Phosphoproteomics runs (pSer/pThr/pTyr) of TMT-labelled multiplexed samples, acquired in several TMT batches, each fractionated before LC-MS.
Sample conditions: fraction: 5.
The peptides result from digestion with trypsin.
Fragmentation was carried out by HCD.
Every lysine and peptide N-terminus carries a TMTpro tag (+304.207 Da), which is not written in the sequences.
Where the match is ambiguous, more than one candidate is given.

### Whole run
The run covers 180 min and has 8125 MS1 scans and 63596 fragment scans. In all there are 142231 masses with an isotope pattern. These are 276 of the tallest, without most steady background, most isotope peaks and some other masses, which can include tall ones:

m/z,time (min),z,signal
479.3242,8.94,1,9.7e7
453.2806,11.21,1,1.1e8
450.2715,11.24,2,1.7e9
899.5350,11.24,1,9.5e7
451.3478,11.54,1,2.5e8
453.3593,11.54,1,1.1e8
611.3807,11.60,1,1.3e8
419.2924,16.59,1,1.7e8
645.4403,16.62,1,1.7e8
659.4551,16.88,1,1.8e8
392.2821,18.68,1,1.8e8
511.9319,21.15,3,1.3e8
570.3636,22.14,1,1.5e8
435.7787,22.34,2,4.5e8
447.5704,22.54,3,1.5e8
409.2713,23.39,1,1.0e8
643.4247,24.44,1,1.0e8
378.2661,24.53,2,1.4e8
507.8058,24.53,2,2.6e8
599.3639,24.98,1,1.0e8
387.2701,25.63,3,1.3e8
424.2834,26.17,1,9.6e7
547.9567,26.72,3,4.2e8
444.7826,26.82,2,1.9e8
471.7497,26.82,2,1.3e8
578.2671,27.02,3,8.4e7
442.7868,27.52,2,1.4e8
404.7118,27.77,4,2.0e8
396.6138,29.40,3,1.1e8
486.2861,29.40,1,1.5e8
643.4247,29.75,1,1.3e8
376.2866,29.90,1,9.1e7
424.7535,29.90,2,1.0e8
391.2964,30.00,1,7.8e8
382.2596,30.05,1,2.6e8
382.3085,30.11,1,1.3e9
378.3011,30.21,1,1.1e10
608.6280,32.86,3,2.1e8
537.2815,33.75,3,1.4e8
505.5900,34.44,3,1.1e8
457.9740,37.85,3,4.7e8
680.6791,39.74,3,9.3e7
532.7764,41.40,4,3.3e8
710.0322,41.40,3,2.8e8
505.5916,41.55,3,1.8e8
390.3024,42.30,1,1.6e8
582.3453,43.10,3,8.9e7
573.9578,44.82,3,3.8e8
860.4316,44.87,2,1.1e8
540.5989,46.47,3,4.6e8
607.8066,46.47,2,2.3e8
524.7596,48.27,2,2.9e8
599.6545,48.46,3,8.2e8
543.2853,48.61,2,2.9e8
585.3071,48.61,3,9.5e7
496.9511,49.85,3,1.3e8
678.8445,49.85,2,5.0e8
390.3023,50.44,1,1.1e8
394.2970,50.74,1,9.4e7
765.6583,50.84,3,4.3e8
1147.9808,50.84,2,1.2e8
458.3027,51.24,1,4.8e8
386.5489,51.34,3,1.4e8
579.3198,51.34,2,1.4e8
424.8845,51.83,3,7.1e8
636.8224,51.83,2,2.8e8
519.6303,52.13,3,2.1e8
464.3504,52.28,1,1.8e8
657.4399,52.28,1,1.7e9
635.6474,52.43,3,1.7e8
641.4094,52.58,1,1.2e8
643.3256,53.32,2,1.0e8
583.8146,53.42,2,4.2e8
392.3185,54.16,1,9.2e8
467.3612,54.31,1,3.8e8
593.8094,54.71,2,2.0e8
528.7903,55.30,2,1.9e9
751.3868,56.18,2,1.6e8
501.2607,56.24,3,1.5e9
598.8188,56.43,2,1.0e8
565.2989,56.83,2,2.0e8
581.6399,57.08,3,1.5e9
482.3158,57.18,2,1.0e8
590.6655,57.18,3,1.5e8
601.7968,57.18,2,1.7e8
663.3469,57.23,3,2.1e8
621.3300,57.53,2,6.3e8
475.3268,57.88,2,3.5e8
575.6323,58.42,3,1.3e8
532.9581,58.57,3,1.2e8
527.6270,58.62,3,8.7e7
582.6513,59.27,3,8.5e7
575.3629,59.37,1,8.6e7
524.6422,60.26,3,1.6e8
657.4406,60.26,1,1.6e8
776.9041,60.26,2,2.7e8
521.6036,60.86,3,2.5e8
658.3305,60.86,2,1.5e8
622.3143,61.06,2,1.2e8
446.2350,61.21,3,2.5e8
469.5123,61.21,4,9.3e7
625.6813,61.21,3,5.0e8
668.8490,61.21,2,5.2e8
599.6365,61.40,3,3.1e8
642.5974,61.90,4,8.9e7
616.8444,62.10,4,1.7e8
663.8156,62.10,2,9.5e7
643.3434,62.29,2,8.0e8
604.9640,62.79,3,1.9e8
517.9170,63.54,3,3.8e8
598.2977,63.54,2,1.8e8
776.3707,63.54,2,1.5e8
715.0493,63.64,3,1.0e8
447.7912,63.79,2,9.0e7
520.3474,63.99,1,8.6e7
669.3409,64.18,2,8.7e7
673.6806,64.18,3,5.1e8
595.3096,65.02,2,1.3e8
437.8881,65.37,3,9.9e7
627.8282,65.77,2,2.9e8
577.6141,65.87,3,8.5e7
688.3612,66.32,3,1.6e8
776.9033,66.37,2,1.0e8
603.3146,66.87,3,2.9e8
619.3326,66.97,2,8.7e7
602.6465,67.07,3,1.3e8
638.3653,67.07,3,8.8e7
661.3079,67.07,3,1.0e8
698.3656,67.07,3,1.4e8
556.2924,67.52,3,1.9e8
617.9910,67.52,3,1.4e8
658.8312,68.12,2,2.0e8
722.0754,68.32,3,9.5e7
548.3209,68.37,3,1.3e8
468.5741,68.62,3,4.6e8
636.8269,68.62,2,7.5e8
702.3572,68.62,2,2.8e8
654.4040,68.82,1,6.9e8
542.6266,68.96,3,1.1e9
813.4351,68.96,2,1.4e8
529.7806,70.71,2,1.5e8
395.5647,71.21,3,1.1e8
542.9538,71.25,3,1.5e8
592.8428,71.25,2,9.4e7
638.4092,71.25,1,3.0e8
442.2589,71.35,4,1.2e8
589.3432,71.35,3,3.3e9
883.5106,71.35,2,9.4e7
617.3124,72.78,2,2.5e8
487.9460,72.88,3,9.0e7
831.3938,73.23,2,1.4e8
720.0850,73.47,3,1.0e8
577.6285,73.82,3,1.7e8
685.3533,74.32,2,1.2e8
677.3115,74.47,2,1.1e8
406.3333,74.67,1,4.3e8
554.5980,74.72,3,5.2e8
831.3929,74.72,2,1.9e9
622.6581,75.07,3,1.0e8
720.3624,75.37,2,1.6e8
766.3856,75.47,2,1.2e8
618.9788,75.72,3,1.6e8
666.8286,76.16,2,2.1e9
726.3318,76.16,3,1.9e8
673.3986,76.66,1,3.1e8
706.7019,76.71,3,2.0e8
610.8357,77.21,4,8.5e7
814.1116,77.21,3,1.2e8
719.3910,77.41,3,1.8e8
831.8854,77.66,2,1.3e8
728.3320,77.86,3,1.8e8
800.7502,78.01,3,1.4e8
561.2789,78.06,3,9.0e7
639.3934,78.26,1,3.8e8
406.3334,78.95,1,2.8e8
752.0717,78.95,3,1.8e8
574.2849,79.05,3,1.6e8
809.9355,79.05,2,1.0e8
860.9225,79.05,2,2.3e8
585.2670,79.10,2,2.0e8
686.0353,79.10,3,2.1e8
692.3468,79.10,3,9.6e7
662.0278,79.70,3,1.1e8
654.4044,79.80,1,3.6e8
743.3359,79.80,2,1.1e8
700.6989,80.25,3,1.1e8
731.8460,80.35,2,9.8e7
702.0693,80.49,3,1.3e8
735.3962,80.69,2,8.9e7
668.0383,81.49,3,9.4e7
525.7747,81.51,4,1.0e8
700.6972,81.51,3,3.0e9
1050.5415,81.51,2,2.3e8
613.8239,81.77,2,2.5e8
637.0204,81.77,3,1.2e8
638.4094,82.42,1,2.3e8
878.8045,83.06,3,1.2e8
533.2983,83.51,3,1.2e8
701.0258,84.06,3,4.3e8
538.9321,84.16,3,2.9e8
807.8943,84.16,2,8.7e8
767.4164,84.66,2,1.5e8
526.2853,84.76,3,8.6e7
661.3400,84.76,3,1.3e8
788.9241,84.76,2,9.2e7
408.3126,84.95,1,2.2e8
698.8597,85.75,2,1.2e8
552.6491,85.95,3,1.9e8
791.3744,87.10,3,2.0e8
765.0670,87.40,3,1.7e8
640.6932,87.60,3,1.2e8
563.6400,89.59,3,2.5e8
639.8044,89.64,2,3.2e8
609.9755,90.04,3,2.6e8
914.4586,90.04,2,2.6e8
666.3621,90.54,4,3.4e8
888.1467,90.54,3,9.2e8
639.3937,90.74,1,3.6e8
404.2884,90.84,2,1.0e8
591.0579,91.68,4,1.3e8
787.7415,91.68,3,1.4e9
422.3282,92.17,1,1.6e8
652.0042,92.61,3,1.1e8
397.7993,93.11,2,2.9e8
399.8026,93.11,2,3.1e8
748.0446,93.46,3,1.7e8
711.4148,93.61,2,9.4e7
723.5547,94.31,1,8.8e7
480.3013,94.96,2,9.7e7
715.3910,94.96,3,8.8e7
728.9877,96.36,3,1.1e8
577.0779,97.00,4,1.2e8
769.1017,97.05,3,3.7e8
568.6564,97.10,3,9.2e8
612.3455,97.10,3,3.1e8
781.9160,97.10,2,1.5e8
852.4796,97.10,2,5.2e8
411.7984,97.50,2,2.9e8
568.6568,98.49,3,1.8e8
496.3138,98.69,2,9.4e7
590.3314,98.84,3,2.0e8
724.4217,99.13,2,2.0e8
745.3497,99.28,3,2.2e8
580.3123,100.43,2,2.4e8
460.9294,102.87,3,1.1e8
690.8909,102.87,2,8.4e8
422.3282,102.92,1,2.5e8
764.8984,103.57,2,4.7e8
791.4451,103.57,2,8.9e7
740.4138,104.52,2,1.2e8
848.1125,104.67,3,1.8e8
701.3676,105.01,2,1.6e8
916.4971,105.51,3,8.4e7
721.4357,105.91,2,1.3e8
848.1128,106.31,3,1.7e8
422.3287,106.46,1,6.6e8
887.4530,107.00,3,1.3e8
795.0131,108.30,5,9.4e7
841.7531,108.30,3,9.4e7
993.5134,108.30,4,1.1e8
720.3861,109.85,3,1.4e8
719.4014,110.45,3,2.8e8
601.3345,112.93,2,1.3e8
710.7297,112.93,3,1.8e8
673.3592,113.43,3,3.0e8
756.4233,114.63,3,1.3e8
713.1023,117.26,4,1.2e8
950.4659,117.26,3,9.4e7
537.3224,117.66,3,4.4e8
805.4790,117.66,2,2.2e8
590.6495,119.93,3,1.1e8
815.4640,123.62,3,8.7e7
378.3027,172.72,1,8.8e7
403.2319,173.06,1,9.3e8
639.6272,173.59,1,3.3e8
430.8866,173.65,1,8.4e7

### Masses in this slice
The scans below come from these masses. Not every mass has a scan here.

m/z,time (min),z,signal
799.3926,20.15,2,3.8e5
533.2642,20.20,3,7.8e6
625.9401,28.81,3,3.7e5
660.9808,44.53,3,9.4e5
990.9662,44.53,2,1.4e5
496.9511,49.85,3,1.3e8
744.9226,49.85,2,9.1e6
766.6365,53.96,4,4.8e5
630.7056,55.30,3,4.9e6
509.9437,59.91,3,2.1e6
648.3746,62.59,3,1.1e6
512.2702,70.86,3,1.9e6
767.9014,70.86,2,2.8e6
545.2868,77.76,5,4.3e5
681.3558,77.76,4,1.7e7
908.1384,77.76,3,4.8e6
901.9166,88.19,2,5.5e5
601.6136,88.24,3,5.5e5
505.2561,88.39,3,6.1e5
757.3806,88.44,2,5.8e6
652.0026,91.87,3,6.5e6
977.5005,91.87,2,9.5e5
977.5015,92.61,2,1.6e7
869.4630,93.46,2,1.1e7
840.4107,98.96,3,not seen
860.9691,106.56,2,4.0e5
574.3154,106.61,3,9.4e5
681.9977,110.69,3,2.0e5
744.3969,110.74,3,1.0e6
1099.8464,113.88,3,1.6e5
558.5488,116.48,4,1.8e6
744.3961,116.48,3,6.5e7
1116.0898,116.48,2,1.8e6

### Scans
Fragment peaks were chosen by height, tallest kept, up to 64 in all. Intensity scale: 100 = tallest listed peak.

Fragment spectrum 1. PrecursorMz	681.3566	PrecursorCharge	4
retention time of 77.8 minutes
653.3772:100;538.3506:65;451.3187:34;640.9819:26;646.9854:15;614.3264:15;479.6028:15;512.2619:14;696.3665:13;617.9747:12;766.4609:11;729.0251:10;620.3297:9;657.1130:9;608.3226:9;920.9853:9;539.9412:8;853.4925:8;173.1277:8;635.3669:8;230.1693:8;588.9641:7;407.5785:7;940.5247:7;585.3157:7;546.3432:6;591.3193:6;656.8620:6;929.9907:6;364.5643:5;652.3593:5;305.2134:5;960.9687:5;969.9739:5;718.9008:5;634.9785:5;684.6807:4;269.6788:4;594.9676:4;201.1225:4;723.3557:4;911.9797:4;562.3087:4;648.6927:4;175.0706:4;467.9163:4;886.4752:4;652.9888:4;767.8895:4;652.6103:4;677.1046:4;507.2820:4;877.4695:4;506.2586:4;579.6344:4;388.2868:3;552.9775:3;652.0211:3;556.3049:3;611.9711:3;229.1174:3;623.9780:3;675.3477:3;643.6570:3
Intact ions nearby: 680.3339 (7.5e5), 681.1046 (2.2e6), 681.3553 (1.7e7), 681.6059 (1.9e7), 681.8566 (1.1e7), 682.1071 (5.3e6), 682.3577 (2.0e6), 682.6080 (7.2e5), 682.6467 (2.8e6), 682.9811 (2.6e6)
Best hit: ERKS(+79.97)ETDTFSSIDSK
Reliability: 0.90
Lower-ranked matches: none
Fragment matches: SI-28 internal (173.13); SS internal (175.07); SI internal (201.12); ID internal (229.12); y2^2 (269.68); whole tag (305.21); y1 (451.32); b7^3 (512.26); y2 (538.35); b4-98^2 (546.34); b9^3 (594.97); b10^3 (623.98); y3-18 (635.37); b11^3 (652.99); y3 (653.38); p-98^4 (656.86); p-98^4 isotope (657.11); p-17^4 (677.10); b7-98^2 (718.90); b13^3 (729.03); y4 (766.46); b7^2 (767.89); y5 (853.49); b10-98^2 (886.48); b11-98^2 (929.99); y6 (940.52); b11-18^2 (969.97)

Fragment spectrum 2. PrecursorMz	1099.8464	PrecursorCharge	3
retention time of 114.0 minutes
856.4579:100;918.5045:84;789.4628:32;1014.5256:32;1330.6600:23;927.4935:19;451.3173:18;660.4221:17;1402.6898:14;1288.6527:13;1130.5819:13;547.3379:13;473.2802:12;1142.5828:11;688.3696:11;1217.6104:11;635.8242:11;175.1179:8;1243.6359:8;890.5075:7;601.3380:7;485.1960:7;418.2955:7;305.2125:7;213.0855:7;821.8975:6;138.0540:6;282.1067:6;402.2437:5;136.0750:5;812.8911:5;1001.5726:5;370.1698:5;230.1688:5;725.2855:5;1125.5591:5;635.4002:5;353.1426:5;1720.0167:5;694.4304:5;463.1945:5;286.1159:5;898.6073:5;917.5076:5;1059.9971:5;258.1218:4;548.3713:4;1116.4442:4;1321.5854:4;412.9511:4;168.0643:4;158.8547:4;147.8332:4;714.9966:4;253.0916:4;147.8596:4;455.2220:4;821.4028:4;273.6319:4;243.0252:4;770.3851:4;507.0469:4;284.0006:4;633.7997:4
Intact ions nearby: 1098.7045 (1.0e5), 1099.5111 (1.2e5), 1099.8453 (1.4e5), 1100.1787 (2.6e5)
Best hit: LELEEPDSANSS(+79.97)FYSTQSAPASQANLR isolated at M+1
Reliability: 0.60
Lower-ranked matches: LELEEPDSANS(+79.97)SFYSTQSAPASQANLR isolated at M+1 (confidence 0.25); LELEEPDSANSSFY(+79.97)STQSAPASQANLR isolated at M+1 (confidence 0.10)
Fragment matches, taking the likeliest candidate: Imm-Y (136.08); y1 (175.12); PD internal (213.09); whole tag (305.21); y3 (402.24); b1 (418.30); PASQA internal (455.22); y4 (473.28); PDSAN internal (485.20); b2 (547.34); y5 (601.34); b3 (660.42); y6 (688.37); b4 (789.46); y8 (856.46); a5 (890.51); b5 (918.50); y9 (927.49); y10 (1014.53); y11-17 (1125.56); b7 (1130.58); y11 (1142.58); b8 (1217.61); y12 (1243.64); b9 (1288.65); y13 (1330.66); b10 (1402.69)

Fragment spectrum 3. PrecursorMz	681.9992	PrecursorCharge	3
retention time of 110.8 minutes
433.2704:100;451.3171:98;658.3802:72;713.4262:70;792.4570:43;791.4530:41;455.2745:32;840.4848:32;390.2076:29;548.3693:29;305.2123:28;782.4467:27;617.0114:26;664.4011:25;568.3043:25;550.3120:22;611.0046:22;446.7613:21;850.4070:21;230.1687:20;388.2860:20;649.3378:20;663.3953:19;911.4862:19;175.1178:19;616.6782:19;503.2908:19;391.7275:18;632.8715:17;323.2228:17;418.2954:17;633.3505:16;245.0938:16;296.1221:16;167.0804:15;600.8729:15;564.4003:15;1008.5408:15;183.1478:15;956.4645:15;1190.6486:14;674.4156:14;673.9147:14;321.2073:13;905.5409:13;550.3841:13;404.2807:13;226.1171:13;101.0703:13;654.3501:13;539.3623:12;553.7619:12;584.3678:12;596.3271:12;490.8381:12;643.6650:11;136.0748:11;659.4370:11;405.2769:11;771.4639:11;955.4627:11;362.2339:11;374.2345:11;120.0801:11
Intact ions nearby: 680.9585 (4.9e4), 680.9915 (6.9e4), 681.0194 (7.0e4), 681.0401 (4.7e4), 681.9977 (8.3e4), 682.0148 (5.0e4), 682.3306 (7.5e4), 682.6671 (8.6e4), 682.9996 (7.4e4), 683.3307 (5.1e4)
Best hit: GAPQLS(+79.97)PES(+79.97)PLLSGAR
Reliability: 0.99
Lower-ranked matches: none
Fragment matches: Imm-Q (101.07); y1 (175.12); whole tag (305.21); b1 (362.23); y4 (390.21); y8-98^2 (391.73); a2 (405.28); b2 (433.27); y5 (503.29); y10^2 (553.76); p-98^3 (649.34); b4 (658.38); y7 (713.43); b5 (771.46); y8-98 (782.45); b6-98 (840.48); y9-98 (911.49); y10-98 (1008.54)

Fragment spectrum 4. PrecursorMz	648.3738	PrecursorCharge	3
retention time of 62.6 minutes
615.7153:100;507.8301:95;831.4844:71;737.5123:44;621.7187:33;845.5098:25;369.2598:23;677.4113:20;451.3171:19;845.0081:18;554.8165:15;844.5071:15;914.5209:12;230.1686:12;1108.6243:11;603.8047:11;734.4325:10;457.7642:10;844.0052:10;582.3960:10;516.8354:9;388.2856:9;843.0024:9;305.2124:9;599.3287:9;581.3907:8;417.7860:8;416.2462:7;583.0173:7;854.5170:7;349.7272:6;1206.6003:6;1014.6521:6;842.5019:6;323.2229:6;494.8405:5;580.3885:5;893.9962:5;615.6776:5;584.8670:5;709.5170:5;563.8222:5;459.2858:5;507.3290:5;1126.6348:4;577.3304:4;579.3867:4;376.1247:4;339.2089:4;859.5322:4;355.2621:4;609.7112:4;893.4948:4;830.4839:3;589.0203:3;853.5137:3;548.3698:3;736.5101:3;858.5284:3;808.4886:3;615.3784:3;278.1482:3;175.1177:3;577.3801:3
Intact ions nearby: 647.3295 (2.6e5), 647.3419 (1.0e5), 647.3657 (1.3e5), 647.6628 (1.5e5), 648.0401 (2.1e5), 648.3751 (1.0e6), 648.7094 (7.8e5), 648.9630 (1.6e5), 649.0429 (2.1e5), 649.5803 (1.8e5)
Best hit: KPPT(+79.97)PGPEK
Reliability: 0.99
Lower-ranked matches: none
Fragment matches: whole tag (305.21); y3^2 (339.21); b1^2 (369.26); PPT(+79.97) internal (376.12); y5^2 (416.25); b2^2 (417.79); y1 (451.32); y6-98^2 (457.76); b4-98^2 (507.83); y8-98^2 (554.82); b6-98^2 (584.87); y8^2 (603.80); p-98^3 (615.72); y3 (677.41); a1 (709.52); y4 (734.43); b1 (737.51); y5 (831.48); y6-98 (914.52); b4-98 (1014.65); y8-98 (1108.62); y8 (1206.60)

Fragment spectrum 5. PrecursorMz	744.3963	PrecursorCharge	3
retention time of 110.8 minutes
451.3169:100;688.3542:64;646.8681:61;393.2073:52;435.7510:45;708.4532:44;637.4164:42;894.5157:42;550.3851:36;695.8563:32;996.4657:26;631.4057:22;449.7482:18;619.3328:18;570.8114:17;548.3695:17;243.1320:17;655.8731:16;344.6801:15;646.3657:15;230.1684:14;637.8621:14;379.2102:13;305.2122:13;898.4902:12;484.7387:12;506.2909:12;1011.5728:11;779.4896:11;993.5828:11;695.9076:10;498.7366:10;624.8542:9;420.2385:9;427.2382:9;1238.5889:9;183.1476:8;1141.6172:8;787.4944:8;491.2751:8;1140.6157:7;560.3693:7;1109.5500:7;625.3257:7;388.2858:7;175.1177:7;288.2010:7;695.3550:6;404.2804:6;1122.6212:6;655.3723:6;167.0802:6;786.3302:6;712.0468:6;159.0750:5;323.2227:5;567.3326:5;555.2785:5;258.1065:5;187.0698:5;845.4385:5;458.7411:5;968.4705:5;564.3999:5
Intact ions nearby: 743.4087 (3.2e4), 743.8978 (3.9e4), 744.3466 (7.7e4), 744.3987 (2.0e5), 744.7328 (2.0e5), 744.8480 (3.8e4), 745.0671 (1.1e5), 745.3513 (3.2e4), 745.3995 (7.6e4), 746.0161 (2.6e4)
Best hit: DAQS(+79.97)PLLEVDAASVK
Reliability: 0.99
Lower-ranked matches: none
Fragment matches: AS internal (159.08); DA internal (187.07); LE internal (243.13); DAA internal (258.11); whole tag (305.21); b1 (420.24); y1 (451.32); b2 (491.28); y2 (550.39); b3 (619.33); y3 (637.42); b4-98 (688.35); y4 (708.45); y5 (779.49); b4 (786.33); y6 (894.52); b6-98 (898.49); a6 (968.47); y7 (993.58); b6 (996.47); b7-98 (1011.57); b7 (1109.55); y8 (1122.62); b8-98 (1140.62); b8-98 isotope (1141.62); b8 (1238.59)

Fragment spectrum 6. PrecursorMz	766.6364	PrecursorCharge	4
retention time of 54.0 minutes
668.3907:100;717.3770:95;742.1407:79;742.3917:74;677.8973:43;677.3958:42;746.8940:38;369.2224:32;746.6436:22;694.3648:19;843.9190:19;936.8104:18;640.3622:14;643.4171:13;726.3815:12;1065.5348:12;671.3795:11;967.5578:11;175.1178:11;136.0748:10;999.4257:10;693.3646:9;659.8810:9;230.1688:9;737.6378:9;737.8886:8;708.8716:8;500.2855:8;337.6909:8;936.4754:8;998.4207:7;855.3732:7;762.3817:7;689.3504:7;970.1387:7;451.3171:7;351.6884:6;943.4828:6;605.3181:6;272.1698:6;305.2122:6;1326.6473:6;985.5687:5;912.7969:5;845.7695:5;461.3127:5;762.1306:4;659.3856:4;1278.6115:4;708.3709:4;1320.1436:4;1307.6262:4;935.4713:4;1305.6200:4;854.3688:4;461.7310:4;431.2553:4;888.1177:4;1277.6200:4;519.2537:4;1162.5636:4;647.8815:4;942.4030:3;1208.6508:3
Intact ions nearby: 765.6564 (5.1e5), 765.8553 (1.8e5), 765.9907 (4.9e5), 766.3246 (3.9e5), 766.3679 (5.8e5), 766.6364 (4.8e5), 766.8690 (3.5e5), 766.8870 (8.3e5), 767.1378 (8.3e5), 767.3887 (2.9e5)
Best hit: GS(+79.97)SGGSGAKPSDTASEATRPATLNR
Reliability: 0.45
Lower-ranked matches: GSS(+79.97)GGSGAKPSDTASEATRPATLNR (confidence 0.25); GSSGGS(+79.97)GAKPSDTASEATRPATLNR (confidence 0.10); none of these (confidence 0.20)
Fragment matches, taking the likeliest candidate: y1 (175.12); whole tag (305.21); b2-98 (431.26); y9^2 (500.29); b9-98^2 (640.36); y6 (671.38); b9^2 (689.35); y13^2 (694.36); p-98^4 (742.14); p-98^4 isotope (742.39); p-18^4 (762.13); p-17^4 (762.38); y16^2 (843.92); y23^3 (845.77)

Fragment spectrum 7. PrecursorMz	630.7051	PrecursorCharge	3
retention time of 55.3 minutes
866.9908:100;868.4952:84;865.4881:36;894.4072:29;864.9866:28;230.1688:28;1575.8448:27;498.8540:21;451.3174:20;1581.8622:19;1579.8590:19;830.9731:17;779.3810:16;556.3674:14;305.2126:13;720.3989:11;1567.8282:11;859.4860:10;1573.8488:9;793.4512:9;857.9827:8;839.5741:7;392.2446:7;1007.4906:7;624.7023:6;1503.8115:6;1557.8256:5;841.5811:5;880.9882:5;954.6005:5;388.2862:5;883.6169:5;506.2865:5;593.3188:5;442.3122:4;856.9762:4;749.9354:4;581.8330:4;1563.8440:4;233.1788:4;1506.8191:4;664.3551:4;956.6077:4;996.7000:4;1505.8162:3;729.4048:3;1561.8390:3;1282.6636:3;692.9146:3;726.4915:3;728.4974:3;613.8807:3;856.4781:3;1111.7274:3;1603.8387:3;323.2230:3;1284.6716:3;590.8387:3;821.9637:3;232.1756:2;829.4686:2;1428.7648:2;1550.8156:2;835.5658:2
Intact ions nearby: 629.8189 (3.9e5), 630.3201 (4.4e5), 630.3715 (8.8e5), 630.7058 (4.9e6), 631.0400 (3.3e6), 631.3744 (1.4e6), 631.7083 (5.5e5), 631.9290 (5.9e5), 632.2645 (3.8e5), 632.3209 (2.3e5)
Best hit: no reliable match

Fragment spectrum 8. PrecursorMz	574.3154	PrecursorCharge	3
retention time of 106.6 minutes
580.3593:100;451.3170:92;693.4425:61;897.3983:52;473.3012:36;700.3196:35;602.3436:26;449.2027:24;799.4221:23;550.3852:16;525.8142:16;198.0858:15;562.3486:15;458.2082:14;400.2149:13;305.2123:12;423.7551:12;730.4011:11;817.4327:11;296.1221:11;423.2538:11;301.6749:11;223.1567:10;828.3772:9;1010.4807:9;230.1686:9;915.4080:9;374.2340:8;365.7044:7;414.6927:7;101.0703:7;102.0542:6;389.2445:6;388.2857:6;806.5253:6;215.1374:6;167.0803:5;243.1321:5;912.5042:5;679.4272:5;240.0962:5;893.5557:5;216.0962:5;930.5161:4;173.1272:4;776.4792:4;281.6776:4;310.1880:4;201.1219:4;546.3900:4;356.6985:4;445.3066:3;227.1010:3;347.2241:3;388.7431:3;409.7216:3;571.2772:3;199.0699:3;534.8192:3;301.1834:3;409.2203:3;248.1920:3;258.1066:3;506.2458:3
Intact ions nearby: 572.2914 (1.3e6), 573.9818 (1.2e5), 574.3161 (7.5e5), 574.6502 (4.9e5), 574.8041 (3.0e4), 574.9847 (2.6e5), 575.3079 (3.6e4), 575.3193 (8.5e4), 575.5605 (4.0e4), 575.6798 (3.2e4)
Best hit: S(+79.97)VEQSLLEK
Reliability: 0.99
Lower-ranked matches: none
Fragment matches: Imm-Q (101.07); Imm-E (102.05); SL-28 internal (173.13); QS-18 internal (198.09); SL internal (201.12); LE-28 internal (215.14); QS internal (216.10); EQ-18 internal (240.10); LE internal (243.13); EQ internal (258.11); y2-18^2 (281.68); whole tag (305.21); y3^2 (347.22); y1 (451.32); b2-98 (473.30); y2-18 (562.35); b2 (571.28); y2 (580.36); b3-98 (602.34); y3 (693.44); b3 (700.32); b4-98 (730.40); y4 (806.53); b5-98 (817.43); b4 (828.38); y5 (893.56); b5-18 (897.40); b5 (915.41); b6-98 (930.52); b6-18 (1010.48)

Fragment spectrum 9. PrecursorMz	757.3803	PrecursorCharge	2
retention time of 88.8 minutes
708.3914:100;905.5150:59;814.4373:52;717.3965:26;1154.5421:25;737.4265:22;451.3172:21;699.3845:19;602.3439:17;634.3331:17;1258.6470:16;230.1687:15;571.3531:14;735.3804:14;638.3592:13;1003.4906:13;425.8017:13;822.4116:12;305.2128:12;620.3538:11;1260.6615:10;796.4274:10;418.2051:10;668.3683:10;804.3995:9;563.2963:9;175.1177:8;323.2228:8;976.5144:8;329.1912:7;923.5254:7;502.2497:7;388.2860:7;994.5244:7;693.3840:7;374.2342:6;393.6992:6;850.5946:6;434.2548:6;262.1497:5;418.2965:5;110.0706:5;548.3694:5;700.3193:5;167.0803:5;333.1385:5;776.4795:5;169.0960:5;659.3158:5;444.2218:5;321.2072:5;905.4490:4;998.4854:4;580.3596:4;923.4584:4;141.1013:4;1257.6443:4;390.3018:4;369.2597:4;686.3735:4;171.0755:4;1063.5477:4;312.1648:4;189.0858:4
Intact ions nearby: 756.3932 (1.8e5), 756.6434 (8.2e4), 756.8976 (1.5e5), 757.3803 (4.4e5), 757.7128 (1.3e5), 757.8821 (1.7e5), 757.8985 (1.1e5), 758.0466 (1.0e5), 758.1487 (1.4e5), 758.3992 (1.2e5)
Best hit: IS(+79.97)DPLTSSPGR
Reliability: 0.98
Lower-ranked matches: none
Fragment matches: y1 (175.12); whole tag (305.21); y3-17 (312.16); y3 (329.19); a1 (390.30); b1 (418.30); b3-98 (602.34); b3 (700.32); p-98^2 (708.39); y8-18 (796.43); y8 (814.44); y10-98 (998.49)

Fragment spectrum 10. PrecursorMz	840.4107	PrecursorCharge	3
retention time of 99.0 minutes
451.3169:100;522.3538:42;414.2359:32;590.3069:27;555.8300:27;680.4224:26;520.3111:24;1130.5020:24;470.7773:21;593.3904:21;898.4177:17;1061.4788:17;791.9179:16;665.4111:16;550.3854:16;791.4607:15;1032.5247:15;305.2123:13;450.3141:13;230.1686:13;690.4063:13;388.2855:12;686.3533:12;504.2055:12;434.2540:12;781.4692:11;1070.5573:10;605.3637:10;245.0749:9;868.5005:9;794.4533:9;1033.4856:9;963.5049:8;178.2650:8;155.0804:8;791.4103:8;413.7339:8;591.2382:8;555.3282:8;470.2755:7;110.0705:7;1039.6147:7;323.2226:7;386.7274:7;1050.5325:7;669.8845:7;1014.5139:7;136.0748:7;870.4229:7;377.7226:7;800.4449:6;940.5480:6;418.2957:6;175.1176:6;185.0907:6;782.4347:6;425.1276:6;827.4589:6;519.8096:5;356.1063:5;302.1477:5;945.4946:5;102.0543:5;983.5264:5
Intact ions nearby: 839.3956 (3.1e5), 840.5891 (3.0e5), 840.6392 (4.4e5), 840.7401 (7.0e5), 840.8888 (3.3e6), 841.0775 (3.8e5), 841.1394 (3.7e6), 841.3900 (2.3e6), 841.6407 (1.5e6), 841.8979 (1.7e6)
Best hit: ESS(+79.97)PLYSPGFSDSTSAAK
Reliability: 0.80
Lower-ranked matches: ES(+79.97)SPLYSPGFSDSTSAAK (confidence 0.15)
Fragment matches, taking the likeliest candidate: Imm-E (102.05); Imm-Y (136.07); PG internal (155.08); SP internal (185.09); PGF internal (302.15); whole tag (305.21); b1 (434.25); y1 (451.32); PGFSD internal (504.21); y2 (522.35); b3-98 (590.31); PGFSDS internal (591.24); y3 (593.39); y4 (680.42); y11^2 (686.35); y5 (781.47); b5-98 (800.44); y6 (868.50); a5 (870.42); b5 (898.42); b6-98 (963.50); y7 (983.53); a6 (1033.49); b7-98 (1050.53); b6 (1061.48); y8 (1070.56); b7-18 (1130.50)

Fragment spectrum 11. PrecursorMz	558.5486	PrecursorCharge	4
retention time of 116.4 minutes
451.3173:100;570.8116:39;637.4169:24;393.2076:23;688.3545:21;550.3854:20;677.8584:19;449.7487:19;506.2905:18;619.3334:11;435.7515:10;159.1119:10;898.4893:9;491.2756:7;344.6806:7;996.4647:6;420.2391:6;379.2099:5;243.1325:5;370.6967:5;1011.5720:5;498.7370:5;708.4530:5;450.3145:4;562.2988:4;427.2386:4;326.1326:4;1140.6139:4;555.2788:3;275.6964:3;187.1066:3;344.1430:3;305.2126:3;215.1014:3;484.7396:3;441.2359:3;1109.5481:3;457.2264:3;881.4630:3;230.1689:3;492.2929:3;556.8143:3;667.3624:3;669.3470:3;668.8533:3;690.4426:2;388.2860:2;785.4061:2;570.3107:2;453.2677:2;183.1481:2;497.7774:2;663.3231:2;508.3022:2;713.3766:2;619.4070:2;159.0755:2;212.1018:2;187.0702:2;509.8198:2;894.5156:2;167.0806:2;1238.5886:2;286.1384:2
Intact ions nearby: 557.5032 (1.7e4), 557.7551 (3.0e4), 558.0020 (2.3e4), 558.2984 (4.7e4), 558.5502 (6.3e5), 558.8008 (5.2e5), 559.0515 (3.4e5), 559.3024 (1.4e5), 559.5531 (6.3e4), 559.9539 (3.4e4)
The same neutral mass as scan 5, at another charge, but 6 min later. Recurring here: scan 5's b6, b7, b8, y1, y2, y3, y4 and y6.
Best hit: DAQS(+79.97)PLLEVDAASVK
Reliability: 0.99
Lower-ranked matches: none
Fragment matches: AS internal (159.08); SV-28 internal (159.11); DA internal (187.07); SV internal (187.11); VD internal (215.10); LE internal (243.13); y2^2 (275.70); VDA internal (286.14); whole tag (305.21); EVD-18 internal (326.13); EVD internal (344.14); b1 (420.24); y1 (451.32); PLLE internal (453.27); LEVD internal (457.23); b2 (491.28); y2 (550.39); b3 (619.33); y3-18 (619.41); y3 (637.42); PLLEVD internal (667.36); b4-98 (688.35); y4-18 (690.44); y4 (708.45); b5-98 (785.41); y6 (894.52); b6-98 (898.49); b6 (996.46); b7-98 (1011.57); b7 (1109.55); b8-98 (1140.61); b8 (1238.59)

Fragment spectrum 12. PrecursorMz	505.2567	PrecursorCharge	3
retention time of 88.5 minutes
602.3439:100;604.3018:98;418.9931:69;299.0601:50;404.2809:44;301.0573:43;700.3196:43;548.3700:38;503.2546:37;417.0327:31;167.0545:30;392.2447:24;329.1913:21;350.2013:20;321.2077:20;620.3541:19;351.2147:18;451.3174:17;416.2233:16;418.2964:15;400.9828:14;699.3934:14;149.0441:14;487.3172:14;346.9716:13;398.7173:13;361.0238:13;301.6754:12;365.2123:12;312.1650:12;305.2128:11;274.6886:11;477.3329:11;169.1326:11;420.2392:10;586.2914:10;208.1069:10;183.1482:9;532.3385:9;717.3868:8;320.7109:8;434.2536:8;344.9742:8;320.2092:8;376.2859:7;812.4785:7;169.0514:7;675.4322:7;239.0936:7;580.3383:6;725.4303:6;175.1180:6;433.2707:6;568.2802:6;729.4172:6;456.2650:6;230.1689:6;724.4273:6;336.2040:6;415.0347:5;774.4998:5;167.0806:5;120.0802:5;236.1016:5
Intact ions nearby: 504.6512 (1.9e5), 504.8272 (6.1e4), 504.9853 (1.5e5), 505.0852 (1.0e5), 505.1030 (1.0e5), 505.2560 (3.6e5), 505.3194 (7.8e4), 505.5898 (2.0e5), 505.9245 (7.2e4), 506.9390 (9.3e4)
Same neutral mass as scan 9, at another charge and at about the same time. Shared peaks include scan 9's b1, b3, y1 and y3.
Best hit: IS(+79.97)DPLTSSPGR
Reliability: 0.99
Lower-ranked matches: none
Fragment matches: y1 (175.12); whole tag (305.21); y3-17 (312.17); y3 (329.19); y8-18^2 (398.72); y4 (416.22); b1 (418.30); b2-98 (487.32); y5 (503.25); y6-18 (586.29); b3-98 (602.34); y6 (604.30); b4-98 (699.39); b3 (700.32); y7 (717.39); b5-98 (812.48)

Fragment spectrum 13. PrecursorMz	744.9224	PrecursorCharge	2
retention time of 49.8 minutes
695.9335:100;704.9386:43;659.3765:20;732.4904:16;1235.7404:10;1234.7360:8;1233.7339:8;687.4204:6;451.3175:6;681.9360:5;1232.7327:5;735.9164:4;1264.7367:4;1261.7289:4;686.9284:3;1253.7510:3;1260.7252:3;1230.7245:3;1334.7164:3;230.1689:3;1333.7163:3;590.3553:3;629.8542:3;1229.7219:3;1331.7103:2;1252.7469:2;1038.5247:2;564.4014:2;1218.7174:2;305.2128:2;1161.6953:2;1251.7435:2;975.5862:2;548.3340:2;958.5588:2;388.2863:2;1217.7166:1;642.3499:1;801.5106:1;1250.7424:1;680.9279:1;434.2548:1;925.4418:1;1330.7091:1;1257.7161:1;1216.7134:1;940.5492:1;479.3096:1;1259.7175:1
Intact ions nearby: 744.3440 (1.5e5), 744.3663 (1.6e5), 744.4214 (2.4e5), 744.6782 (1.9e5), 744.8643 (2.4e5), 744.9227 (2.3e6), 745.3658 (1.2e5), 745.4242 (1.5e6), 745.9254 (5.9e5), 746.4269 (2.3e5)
Best hit: ERS(+79.97)PALK
Reliability: 0.99
Lower-ranked matches: none
Fragment matches: whole tag (305.21); b1 (434.25); y1 (451.32); y6-98^2 (479.31); y2 (564.40); b2 (590.36); b3-98 (659.38); p-98^2 (695.93); y4 (732.49); p-18^2 (735.92); y5-98 (801.51); b5 (925.44); b6-98 (940.55); b6 (1038.52)

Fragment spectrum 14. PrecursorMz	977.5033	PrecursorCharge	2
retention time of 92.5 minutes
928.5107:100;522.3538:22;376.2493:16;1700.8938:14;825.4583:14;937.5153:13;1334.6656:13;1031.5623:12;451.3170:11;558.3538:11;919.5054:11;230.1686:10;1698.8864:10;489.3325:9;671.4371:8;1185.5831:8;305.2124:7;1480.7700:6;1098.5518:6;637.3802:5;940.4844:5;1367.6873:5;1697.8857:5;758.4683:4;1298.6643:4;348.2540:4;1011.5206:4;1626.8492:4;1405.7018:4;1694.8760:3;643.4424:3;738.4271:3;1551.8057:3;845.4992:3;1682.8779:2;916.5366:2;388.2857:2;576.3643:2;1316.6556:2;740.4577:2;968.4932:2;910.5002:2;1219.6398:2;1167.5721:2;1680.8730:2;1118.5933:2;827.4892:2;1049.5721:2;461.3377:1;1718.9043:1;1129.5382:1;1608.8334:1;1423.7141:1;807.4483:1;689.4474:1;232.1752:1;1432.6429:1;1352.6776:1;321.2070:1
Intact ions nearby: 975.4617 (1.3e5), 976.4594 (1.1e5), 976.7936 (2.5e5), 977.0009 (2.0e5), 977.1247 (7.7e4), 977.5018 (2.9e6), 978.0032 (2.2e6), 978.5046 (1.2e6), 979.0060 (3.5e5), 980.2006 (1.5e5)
Best hit: ALS(+79.97)LSSADSTDAK
Reliability: 0.70
Lower-ranked matches: ALSLS(+79.97)SADSTDAK (confidence 0.25)
Fragment matches, taking the likeliest candidate: whole tag (305.21); a1 (348.25); b1 (376.25); y1 (451.32); a2 (461.34); b2 (489.33); y2 (522.35); b3-98 (558.35); y3 (637.38); b4-98 (671.44); y4 (738.43); b5-98 (758.47); y5-18 (807.45); y5 (825.46); b6-98 (845.50); b7-98 (916.54); p-98^2 (928.51); y6 (940.48); p-18^2 (968.49); y7 (1011.52); b8-98 (1031.56); y8 (1098.55); b9-98 (1118.59); b8 (1129.54); y9-18 (1167.57); y9 (1185.58); b10-98 (1219.64); y10 (1298.66); b11-98 (1334.67); y11-98 (1367.69); b12-98 (1405.70); b11 (1432.64); y12-98 (1480.77)

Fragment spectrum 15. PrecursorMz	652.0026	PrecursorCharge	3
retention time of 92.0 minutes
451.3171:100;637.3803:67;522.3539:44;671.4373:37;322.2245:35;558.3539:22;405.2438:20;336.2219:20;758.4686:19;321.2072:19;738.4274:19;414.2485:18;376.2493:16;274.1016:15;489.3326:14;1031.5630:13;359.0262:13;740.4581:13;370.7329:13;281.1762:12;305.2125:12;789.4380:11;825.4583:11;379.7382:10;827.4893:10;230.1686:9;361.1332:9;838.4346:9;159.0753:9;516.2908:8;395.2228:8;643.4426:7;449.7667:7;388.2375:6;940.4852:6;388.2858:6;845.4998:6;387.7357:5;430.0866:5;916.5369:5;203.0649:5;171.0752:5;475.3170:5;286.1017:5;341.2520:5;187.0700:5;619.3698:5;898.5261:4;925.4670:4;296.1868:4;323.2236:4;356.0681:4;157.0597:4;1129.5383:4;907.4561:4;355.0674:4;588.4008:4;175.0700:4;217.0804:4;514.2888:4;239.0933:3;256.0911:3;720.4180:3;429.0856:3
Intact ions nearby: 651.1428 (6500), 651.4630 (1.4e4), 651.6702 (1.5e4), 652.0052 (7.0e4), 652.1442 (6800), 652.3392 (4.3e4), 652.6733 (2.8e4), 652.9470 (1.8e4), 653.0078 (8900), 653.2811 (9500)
Best hit: ALS(+79.97)LSSADSTDAK
Reliability: 0.99
Lower-ranked matches: none
Fragment matches: SS-18 internal (157.06); SA internal (159.08); SS internal (175.07); AD internal (187.07); DS internal (203.06); TD internal (217.08); SAD-18 internal (256.09); SAD internal (274.10); whole tag (305.21); SSAD internal (361.13); b1 (376.25); y1 (451.32); b2 (489.33); y2 (522.35); b3-98 (558.35); y3-18 (619.37); y3 (637.38); b4-98 (671.44); y4-18 (720.42); y4 (738.43); b5-98 (758.47); y5 (825.46); b5-18 (838.43); b6-98 (845.50); b7-98 (916.54); b6-18 (925.47); y6 (940.49); b8-98 (1031.56); b8 (1129.54)

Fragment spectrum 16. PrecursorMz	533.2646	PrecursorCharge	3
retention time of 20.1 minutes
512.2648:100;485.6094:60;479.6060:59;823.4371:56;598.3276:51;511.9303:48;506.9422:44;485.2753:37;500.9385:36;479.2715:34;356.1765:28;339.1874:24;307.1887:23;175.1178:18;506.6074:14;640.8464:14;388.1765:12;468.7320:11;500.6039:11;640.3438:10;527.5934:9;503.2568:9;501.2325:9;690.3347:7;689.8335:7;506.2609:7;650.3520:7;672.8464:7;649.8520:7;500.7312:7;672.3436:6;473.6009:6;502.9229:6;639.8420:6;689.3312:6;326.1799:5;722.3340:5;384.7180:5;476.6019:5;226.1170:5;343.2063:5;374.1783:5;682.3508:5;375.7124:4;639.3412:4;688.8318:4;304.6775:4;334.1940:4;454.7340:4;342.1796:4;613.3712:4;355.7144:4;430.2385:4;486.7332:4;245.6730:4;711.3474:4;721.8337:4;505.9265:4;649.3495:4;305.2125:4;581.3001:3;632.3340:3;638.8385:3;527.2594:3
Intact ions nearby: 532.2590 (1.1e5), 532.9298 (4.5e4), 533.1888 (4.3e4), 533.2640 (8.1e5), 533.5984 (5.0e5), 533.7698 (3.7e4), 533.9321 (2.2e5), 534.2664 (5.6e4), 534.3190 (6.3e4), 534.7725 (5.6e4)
Best hit: M(+15.99)RS(+79.97)PQPASPAR
Reliability: 0.99
Lower-ranked matches: none
Fragment matches: y1 (175.12); b2^2 (304.68); whole tag (305.21); y3-17 (326.18); b3-98^2 (339.19); y3 (343.21); b3^2 (388.18); y4 (430.24); p-98^3 (500.60); b5^2 (500.73); p-64^3 (511.93); p-18^3 (527.26); p-17^3 (527.59); y6-17 (581.30); y6 (598.33); b3-64 (711.35); y8 (823.44)

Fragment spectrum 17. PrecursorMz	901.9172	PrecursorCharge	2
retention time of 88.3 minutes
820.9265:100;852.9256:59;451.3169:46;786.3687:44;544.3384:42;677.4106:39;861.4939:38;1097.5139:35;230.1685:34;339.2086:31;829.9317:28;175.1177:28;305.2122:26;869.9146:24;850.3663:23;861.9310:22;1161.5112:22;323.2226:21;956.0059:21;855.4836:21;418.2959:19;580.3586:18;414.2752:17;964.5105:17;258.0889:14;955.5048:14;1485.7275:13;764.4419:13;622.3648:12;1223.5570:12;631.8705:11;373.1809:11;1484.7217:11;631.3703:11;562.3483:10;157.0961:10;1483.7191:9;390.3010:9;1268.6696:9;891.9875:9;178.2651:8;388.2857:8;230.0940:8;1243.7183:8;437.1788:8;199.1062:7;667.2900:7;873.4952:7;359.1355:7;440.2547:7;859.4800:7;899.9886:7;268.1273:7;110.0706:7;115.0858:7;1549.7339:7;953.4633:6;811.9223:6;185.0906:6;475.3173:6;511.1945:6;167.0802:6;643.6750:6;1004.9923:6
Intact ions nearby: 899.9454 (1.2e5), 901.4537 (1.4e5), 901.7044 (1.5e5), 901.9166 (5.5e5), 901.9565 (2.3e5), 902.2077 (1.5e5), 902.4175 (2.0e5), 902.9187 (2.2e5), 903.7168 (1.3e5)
Best hit: LGS(+79.97)PVDGLQDM(+15.99)DR
Reliability: 0.99
Lower-ranked matches: none
Fragment matches: y1 (175.12); whole tag (305.21); y3-64 (373.18); a1 (390.30); b1 (418.30); y3 (437.18); b2 (475.32); b3-98 (544.34); y7-64 (786.37); y7 (850.37); p-98^2 (852.93); b6-98 (855.48); p-64^2 (869.91); b6 (953.46); y10-64 (1097.51); y10 (1161.51); b10-98 (1268.67)

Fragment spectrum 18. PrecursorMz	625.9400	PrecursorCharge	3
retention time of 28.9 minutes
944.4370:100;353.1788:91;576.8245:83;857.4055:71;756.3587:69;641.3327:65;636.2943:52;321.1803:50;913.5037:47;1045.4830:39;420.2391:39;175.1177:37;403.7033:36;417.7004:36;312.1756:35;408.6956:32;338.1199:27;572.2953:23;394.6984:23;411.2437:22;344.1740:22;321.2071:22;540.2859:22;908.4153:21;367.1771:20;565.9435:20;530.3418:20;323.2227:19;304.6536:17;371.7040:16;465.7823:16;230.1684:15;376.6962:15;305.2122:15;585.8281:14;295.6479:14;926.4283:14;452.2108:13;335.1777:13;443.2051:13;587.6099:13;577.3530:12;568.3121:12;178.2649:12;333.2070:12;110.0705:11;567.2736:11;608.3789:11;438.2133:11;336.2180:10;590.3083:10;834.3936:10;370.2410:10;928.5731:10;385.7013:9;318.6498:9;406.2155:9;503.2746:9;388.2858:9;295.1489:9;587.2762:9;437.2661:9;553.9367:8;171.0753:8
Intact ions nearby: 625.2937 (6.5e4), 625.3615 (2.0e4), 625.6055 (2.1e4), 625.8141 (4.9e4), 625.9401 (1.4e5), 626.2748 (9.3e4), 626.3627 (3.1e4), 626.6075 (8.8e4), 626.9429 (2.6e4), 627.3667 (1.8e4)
Best hit: DM(+15.99)S(+79.97)PTSTDTEVHR
Reliability: 0.99
Lower-ranked matches: none
Fragment matches: Imm-H (110.07); y1 (175.12); y2-17 (295.15); whole tag (305.21); y2 (312.18); y3 (411.24); b1 (420.24); b2-64 (503.27); y4 (540.29); b2 (567.27); b3-98 (636.29); y5 (641.33); y6 (756.36); b5-98 (834.39); y7 (857.41); y8-18 (926.43); y8 (944.44); y9 (1045.48)

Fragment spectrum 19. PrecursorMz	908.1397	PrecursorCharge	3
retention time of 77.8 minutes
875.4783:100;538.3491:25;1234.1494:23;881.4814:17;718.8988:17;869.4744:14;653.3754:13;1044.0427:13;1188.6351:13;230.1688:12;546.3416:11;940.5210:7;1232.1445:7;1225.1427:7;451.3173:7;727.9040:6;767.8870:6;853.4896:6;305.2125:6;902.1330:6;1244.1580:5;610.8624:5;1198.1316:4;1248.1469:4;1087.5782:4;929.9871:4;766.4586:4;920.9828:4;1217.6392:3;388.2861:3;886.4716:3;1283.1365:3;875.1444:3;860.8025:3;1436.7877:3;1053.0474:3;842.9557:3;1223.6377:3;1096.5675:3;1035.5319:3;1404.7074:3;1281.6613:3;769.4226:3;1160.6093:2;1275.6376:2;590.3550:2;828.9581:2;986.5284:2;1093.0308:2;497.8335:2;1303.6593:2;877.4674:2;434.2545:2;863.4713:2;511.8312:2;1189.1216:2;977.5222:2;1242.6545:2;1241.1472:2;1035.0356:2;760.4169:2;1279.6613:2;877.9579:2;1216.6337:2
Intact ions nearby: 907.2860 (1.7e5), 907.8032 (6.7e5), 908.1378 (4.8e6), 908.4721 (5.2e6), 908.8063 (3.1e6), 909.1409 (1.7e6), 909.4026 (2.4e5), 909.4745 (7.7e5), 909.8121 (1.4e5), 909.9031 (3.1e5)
Same neutral mass as scan 1, in a different charge state and at about the same time. Shared peaks include that scan's b7^2, y1, y2, y3, y4, y5 and y6.
Best hit: ERKS(+79.97)ETDTFSSIDSK
Reliability: 0.99
Lower-ranked matches: none
Fragment matches: whole tag (305.21); b1 (434.25); y1 (451.32); b3^2 (511.83); y2 (538.35); b4-98^2 (546.34); b2 (590.36); b5-98^2 (610.86); y3 (653.38); b7-98^2 (718.90); y4 (766.46); b7^2 (767.89); b8-98^2 (769.42); b9-98^2 (842.96); y5 (853.49); p-98^3 (875.48); b10-98^2 (886.47); p-18^3 (902.13); b11-98^2 (929.99); y6 (940.52); b12-98^2 (986.53); b13-98^2 (1044.04); b13^2 (1093.03); y8 (1188.64); y9 (1303.66); y10 (1404.71); b7-98 (1436.79)

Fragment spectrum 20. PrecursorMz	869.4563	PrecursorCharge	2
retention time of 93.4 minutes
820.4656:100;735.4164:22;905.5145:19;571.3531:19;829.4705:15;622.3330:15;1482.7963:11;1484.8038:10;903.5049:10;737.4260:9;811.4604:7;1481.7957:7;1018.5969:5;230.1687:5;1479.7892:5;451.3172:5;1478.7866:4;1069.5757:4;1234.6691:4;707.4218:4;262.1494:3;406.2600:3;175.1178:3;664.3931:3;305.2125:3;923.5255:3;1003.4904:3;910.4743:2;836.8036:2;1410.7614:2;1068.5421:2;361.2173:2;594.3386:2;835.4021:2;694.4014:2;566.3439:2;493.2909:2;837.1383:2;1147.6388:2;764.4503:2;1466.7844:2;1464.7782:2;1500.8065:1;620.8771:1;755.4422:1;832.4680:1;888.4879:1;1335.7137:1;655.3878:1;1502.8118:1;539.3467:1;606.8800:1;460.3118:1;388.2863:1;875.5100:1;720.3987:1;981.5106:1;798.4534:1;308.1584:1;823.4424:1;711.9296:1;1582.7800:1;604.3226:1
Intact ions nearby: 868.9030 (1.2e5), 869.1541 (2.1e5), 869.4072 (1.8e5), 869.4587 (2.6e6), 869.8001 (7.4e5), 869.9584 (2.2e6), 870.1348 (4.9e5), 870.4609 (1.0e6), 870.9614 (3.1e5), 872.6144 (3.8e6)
Best hit: TSEIPAPS(+79.97)PIVSR
Reliability: 0.99
Lower-ranked matches: none
Fragment matches: y1 (175.12); y2 (262.15); whole tag (305.21); y3 (361.22); b1 (406.26); b2 (493.29); y5 (571.35); a3 (594.34); b3-18 (604.32); b3 (622.33); a4 (707.42); b4 (735.42); y7-98 (737.43); p-98^2 (820.47); b5 (832.47); y7 (835.40); a6 (875.51); b6 (903.50); y9-98 (905.51); y9 (1003.49); y10-98 (1018.60); b8-98 (1069.58); y11-98 (1147.64); y12-98 (1234.67)

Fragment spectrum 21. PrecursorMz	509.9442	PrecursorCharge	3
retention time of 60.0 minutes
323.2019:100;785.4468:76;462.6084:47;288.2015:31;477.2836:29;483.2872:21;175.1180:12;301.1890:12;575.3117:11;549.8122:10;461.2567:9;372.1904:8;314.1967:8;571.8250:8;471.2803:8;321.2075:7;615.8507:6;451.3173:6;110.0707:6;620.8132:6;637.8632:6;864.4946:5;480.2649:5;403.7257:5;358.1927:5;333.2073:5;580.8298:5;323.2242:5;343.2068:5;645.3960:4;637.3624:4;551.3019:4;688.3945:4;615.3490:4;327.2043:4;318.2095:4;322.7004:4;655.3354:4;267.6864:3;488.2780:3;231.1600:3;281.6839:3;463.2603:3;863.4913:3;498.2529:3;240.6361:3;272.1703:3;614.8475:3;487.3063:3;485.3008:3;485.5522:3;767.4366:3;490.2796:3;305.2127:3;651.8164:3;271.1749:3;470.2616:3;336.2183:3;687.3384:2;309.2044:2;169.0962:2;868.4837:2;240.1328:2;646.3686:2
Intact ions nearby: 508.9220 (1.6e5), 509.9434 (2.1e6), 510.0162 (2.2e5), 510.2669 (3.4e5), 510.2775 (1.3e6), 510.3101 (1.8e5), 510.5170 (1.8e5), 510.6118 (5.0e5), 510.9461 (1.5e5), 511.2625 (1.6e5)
Best hit: RTT(+79.97)PLSAEIR
Reliability: 0.98
Lower-ranked matches: none
Fragment matches: y1 (175.12); b1^2 (231.16); y2-17 (271.17); b2^2 (281.68); y2 (288.20); whole tag (305.21); b3-98^2 (323.20); b3^2 (372.19); p-98^3 (477.28); y4 (488.28); PLSAE internal (498.25); b8-98^2 (571.83); y5 (575.31); b8^2 (620.81); b3-98 (645.40); y6 (688.39); y7-18 (767.44); y7 (785.45); y8-98 (868.48)

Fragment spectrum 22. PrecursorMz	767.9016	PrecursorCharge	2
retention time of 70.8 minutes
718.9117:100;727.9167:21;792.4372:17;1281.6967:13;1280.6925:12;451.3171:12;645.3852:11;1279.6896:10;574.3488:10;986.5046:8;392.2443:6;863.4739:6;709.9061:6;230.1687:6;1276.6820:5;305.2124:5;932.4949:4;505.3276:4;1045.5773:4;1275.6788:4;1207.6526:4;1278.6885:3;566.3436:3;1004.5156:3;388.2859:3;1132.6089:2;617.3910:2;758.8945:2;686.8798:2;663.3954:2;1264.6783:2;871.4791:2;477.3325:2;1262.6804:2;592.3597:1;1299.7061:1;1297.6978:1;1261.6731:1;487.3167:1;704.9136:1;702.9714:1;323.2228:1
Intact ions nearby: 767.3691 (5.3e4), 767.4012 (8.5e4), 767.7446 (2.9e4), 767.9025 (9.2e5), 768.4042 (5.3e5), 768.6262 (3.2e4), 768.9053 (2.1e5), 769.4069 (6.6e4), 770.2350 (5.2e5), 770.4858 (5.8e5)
Best hit: LSS(+79.97)PEADK
Reliability: 0.95
Lower-ranked matches: none
Fragment matches: whole tag (305.21); y1 (451.32); a2 (477.33); b2-18 (487.32); b2 (505.33); y2 (566.34); b3-98 (574.35); p-98^2 (718.91); p-18^2 (758.89); y5 (863.47); b6-98 (871.48); y6-98 (932.49); b7-98 (986.50)

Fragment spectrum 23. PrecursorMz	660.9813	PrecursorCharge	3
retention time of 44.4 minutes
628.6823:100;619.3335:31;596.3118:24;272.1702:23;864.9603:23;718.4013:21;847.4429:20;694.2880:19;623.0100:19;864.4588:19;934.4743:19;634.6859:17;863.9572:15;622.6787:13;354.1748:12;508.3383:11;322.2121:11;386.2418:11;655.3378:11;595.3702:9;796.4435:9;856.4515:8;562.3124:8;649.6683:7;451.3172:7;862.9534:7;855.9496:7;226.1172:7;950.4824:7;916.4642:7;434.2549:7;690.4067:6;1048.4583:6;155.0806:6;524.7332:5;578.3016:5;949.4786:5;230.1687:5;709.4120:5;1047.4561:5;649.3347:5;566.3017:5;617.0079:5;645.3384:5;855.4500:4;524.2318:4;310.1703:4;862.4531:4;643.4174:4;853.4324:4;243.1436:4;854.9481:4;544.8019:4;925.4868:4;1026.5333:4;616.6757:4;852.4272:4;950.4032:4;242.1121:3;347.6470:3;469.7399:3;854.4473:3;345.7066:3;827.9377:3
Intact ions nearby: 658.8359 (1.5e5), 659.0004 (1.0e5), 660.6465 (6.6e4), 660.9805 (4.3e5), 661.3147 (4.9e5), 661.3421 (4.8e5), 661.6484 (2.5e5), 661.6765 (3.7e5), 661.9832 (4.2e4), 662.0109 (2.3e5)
Best hit: EQGVESPGAQPASS(+79.97)PR
Reliability: 0.85
Lower-ranked matches: EQGVESPGAQPAS(+79.97)SPR (confidence 0.15)
Fragment matches, taking the likeliest candidate: PGA internal (226.12); SPG internal (242.11); y2 (272.17); y6^2 (347.65); PGAQ internal (354.17); b1 (434.25); y10^2 (524.23); y10^2 isotope (524.73); b2 (562.31); y6-98 (596.31); b3 (619.33); a4 (690.41); y6 (694.29); b4 (718.40); b5 (847.44); y9-98 (852.43); b6-18 (916.46); b6 (934.47); y10-98 (949.48); y9 (950.40); y10 (1047.46); y10 isotope (1048.46)

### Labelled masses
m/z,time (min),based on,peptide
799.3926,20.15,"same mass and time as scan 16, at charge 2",M(+15.99)RS(+79.97)PQPASPAR
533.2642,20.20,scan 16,M(+15.99)RS(+79.97)PQPASPAR
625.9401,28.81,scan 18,DM(+15.99)S(+79.97)PTSTDTEVHR
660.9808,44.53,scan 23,EQGVESPGAQPASS(+79.97)PR (site uncertain)
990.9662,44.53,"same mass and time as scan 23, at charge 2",EQGVESPGAQPASS(+79.97)PR (site uncertain)
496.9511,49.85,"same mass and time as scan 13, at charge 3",ERS(+79.97)PALK
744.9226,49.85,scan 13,ERS(+79.97)PALK
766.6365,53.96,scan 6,GS(+79.97)SGGSGAKPSDTASEATRPATLNR (site uncertain)
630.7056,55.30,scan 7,no label
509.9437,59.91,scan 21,RTT(+79.97)PLSAEIR
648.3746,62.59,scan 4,KPPT(+79.97)PGPEK
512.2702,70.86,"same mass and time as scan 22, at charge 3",LSS(+79.97)PEADK
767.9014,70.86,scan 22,LSS(+79.97)PEADK
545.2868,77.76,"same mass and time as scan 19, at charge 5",ERKS(+79.97)ETDTFSSIDSK
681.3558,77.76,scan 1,ERKS(+79.97)ETDTFSSIDSK
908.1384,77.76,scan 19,ERKS(+79.97)ETDTFSSIDSK
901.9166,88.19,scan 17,LGS(+79.97)PVDGLQDM(+15.99)DR
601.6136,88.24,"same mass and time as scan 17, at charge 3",LGS(+79.97)PVDGLQDM(+15.99)DR
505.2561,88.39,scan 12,IS(+79.97)DPLTSSPGR
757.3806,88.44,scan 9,IS(+79.97)DPLTSSPGR
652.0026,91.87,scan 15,ALS(+79.97)LSSADSTDAK
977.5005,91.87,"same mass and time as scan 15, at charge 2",ALS(+79.97)LSSADSTDAK
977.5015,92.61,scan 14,ALS(+79.97)LSSADSTDAK (site uncertain)
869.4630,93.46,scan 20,TSEIPAPS(+79.97)PIVSR
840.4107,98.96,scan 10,ESS(+79.97)PLYSPGFSDSTSAAK (site uncertain)
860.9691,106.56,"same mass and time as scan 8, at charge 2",S(+79.97)VEQSLLEK
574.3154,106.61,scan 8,S(+79.97)VEQSLLEK
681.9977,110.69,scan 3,GAPQLS(+79.97)PES(+79.97)PLLSGAR
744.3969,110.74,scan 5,DAQS(+79.97)PLLEVDAASVK
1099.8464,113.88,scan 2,LELEEPDSANSS(+79.97)FYSTQSAPASQANLR isolated at M+1 (site uncertain)
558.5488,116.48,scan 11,DAQS(+79.97)PLLEVDAASVK
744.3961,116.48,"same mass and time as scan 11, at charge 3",DAQS(+79.97)PLLEVDAASVK
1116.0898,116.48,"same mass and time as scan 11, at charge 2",DAQS(+79.97)PLLEVDAASVK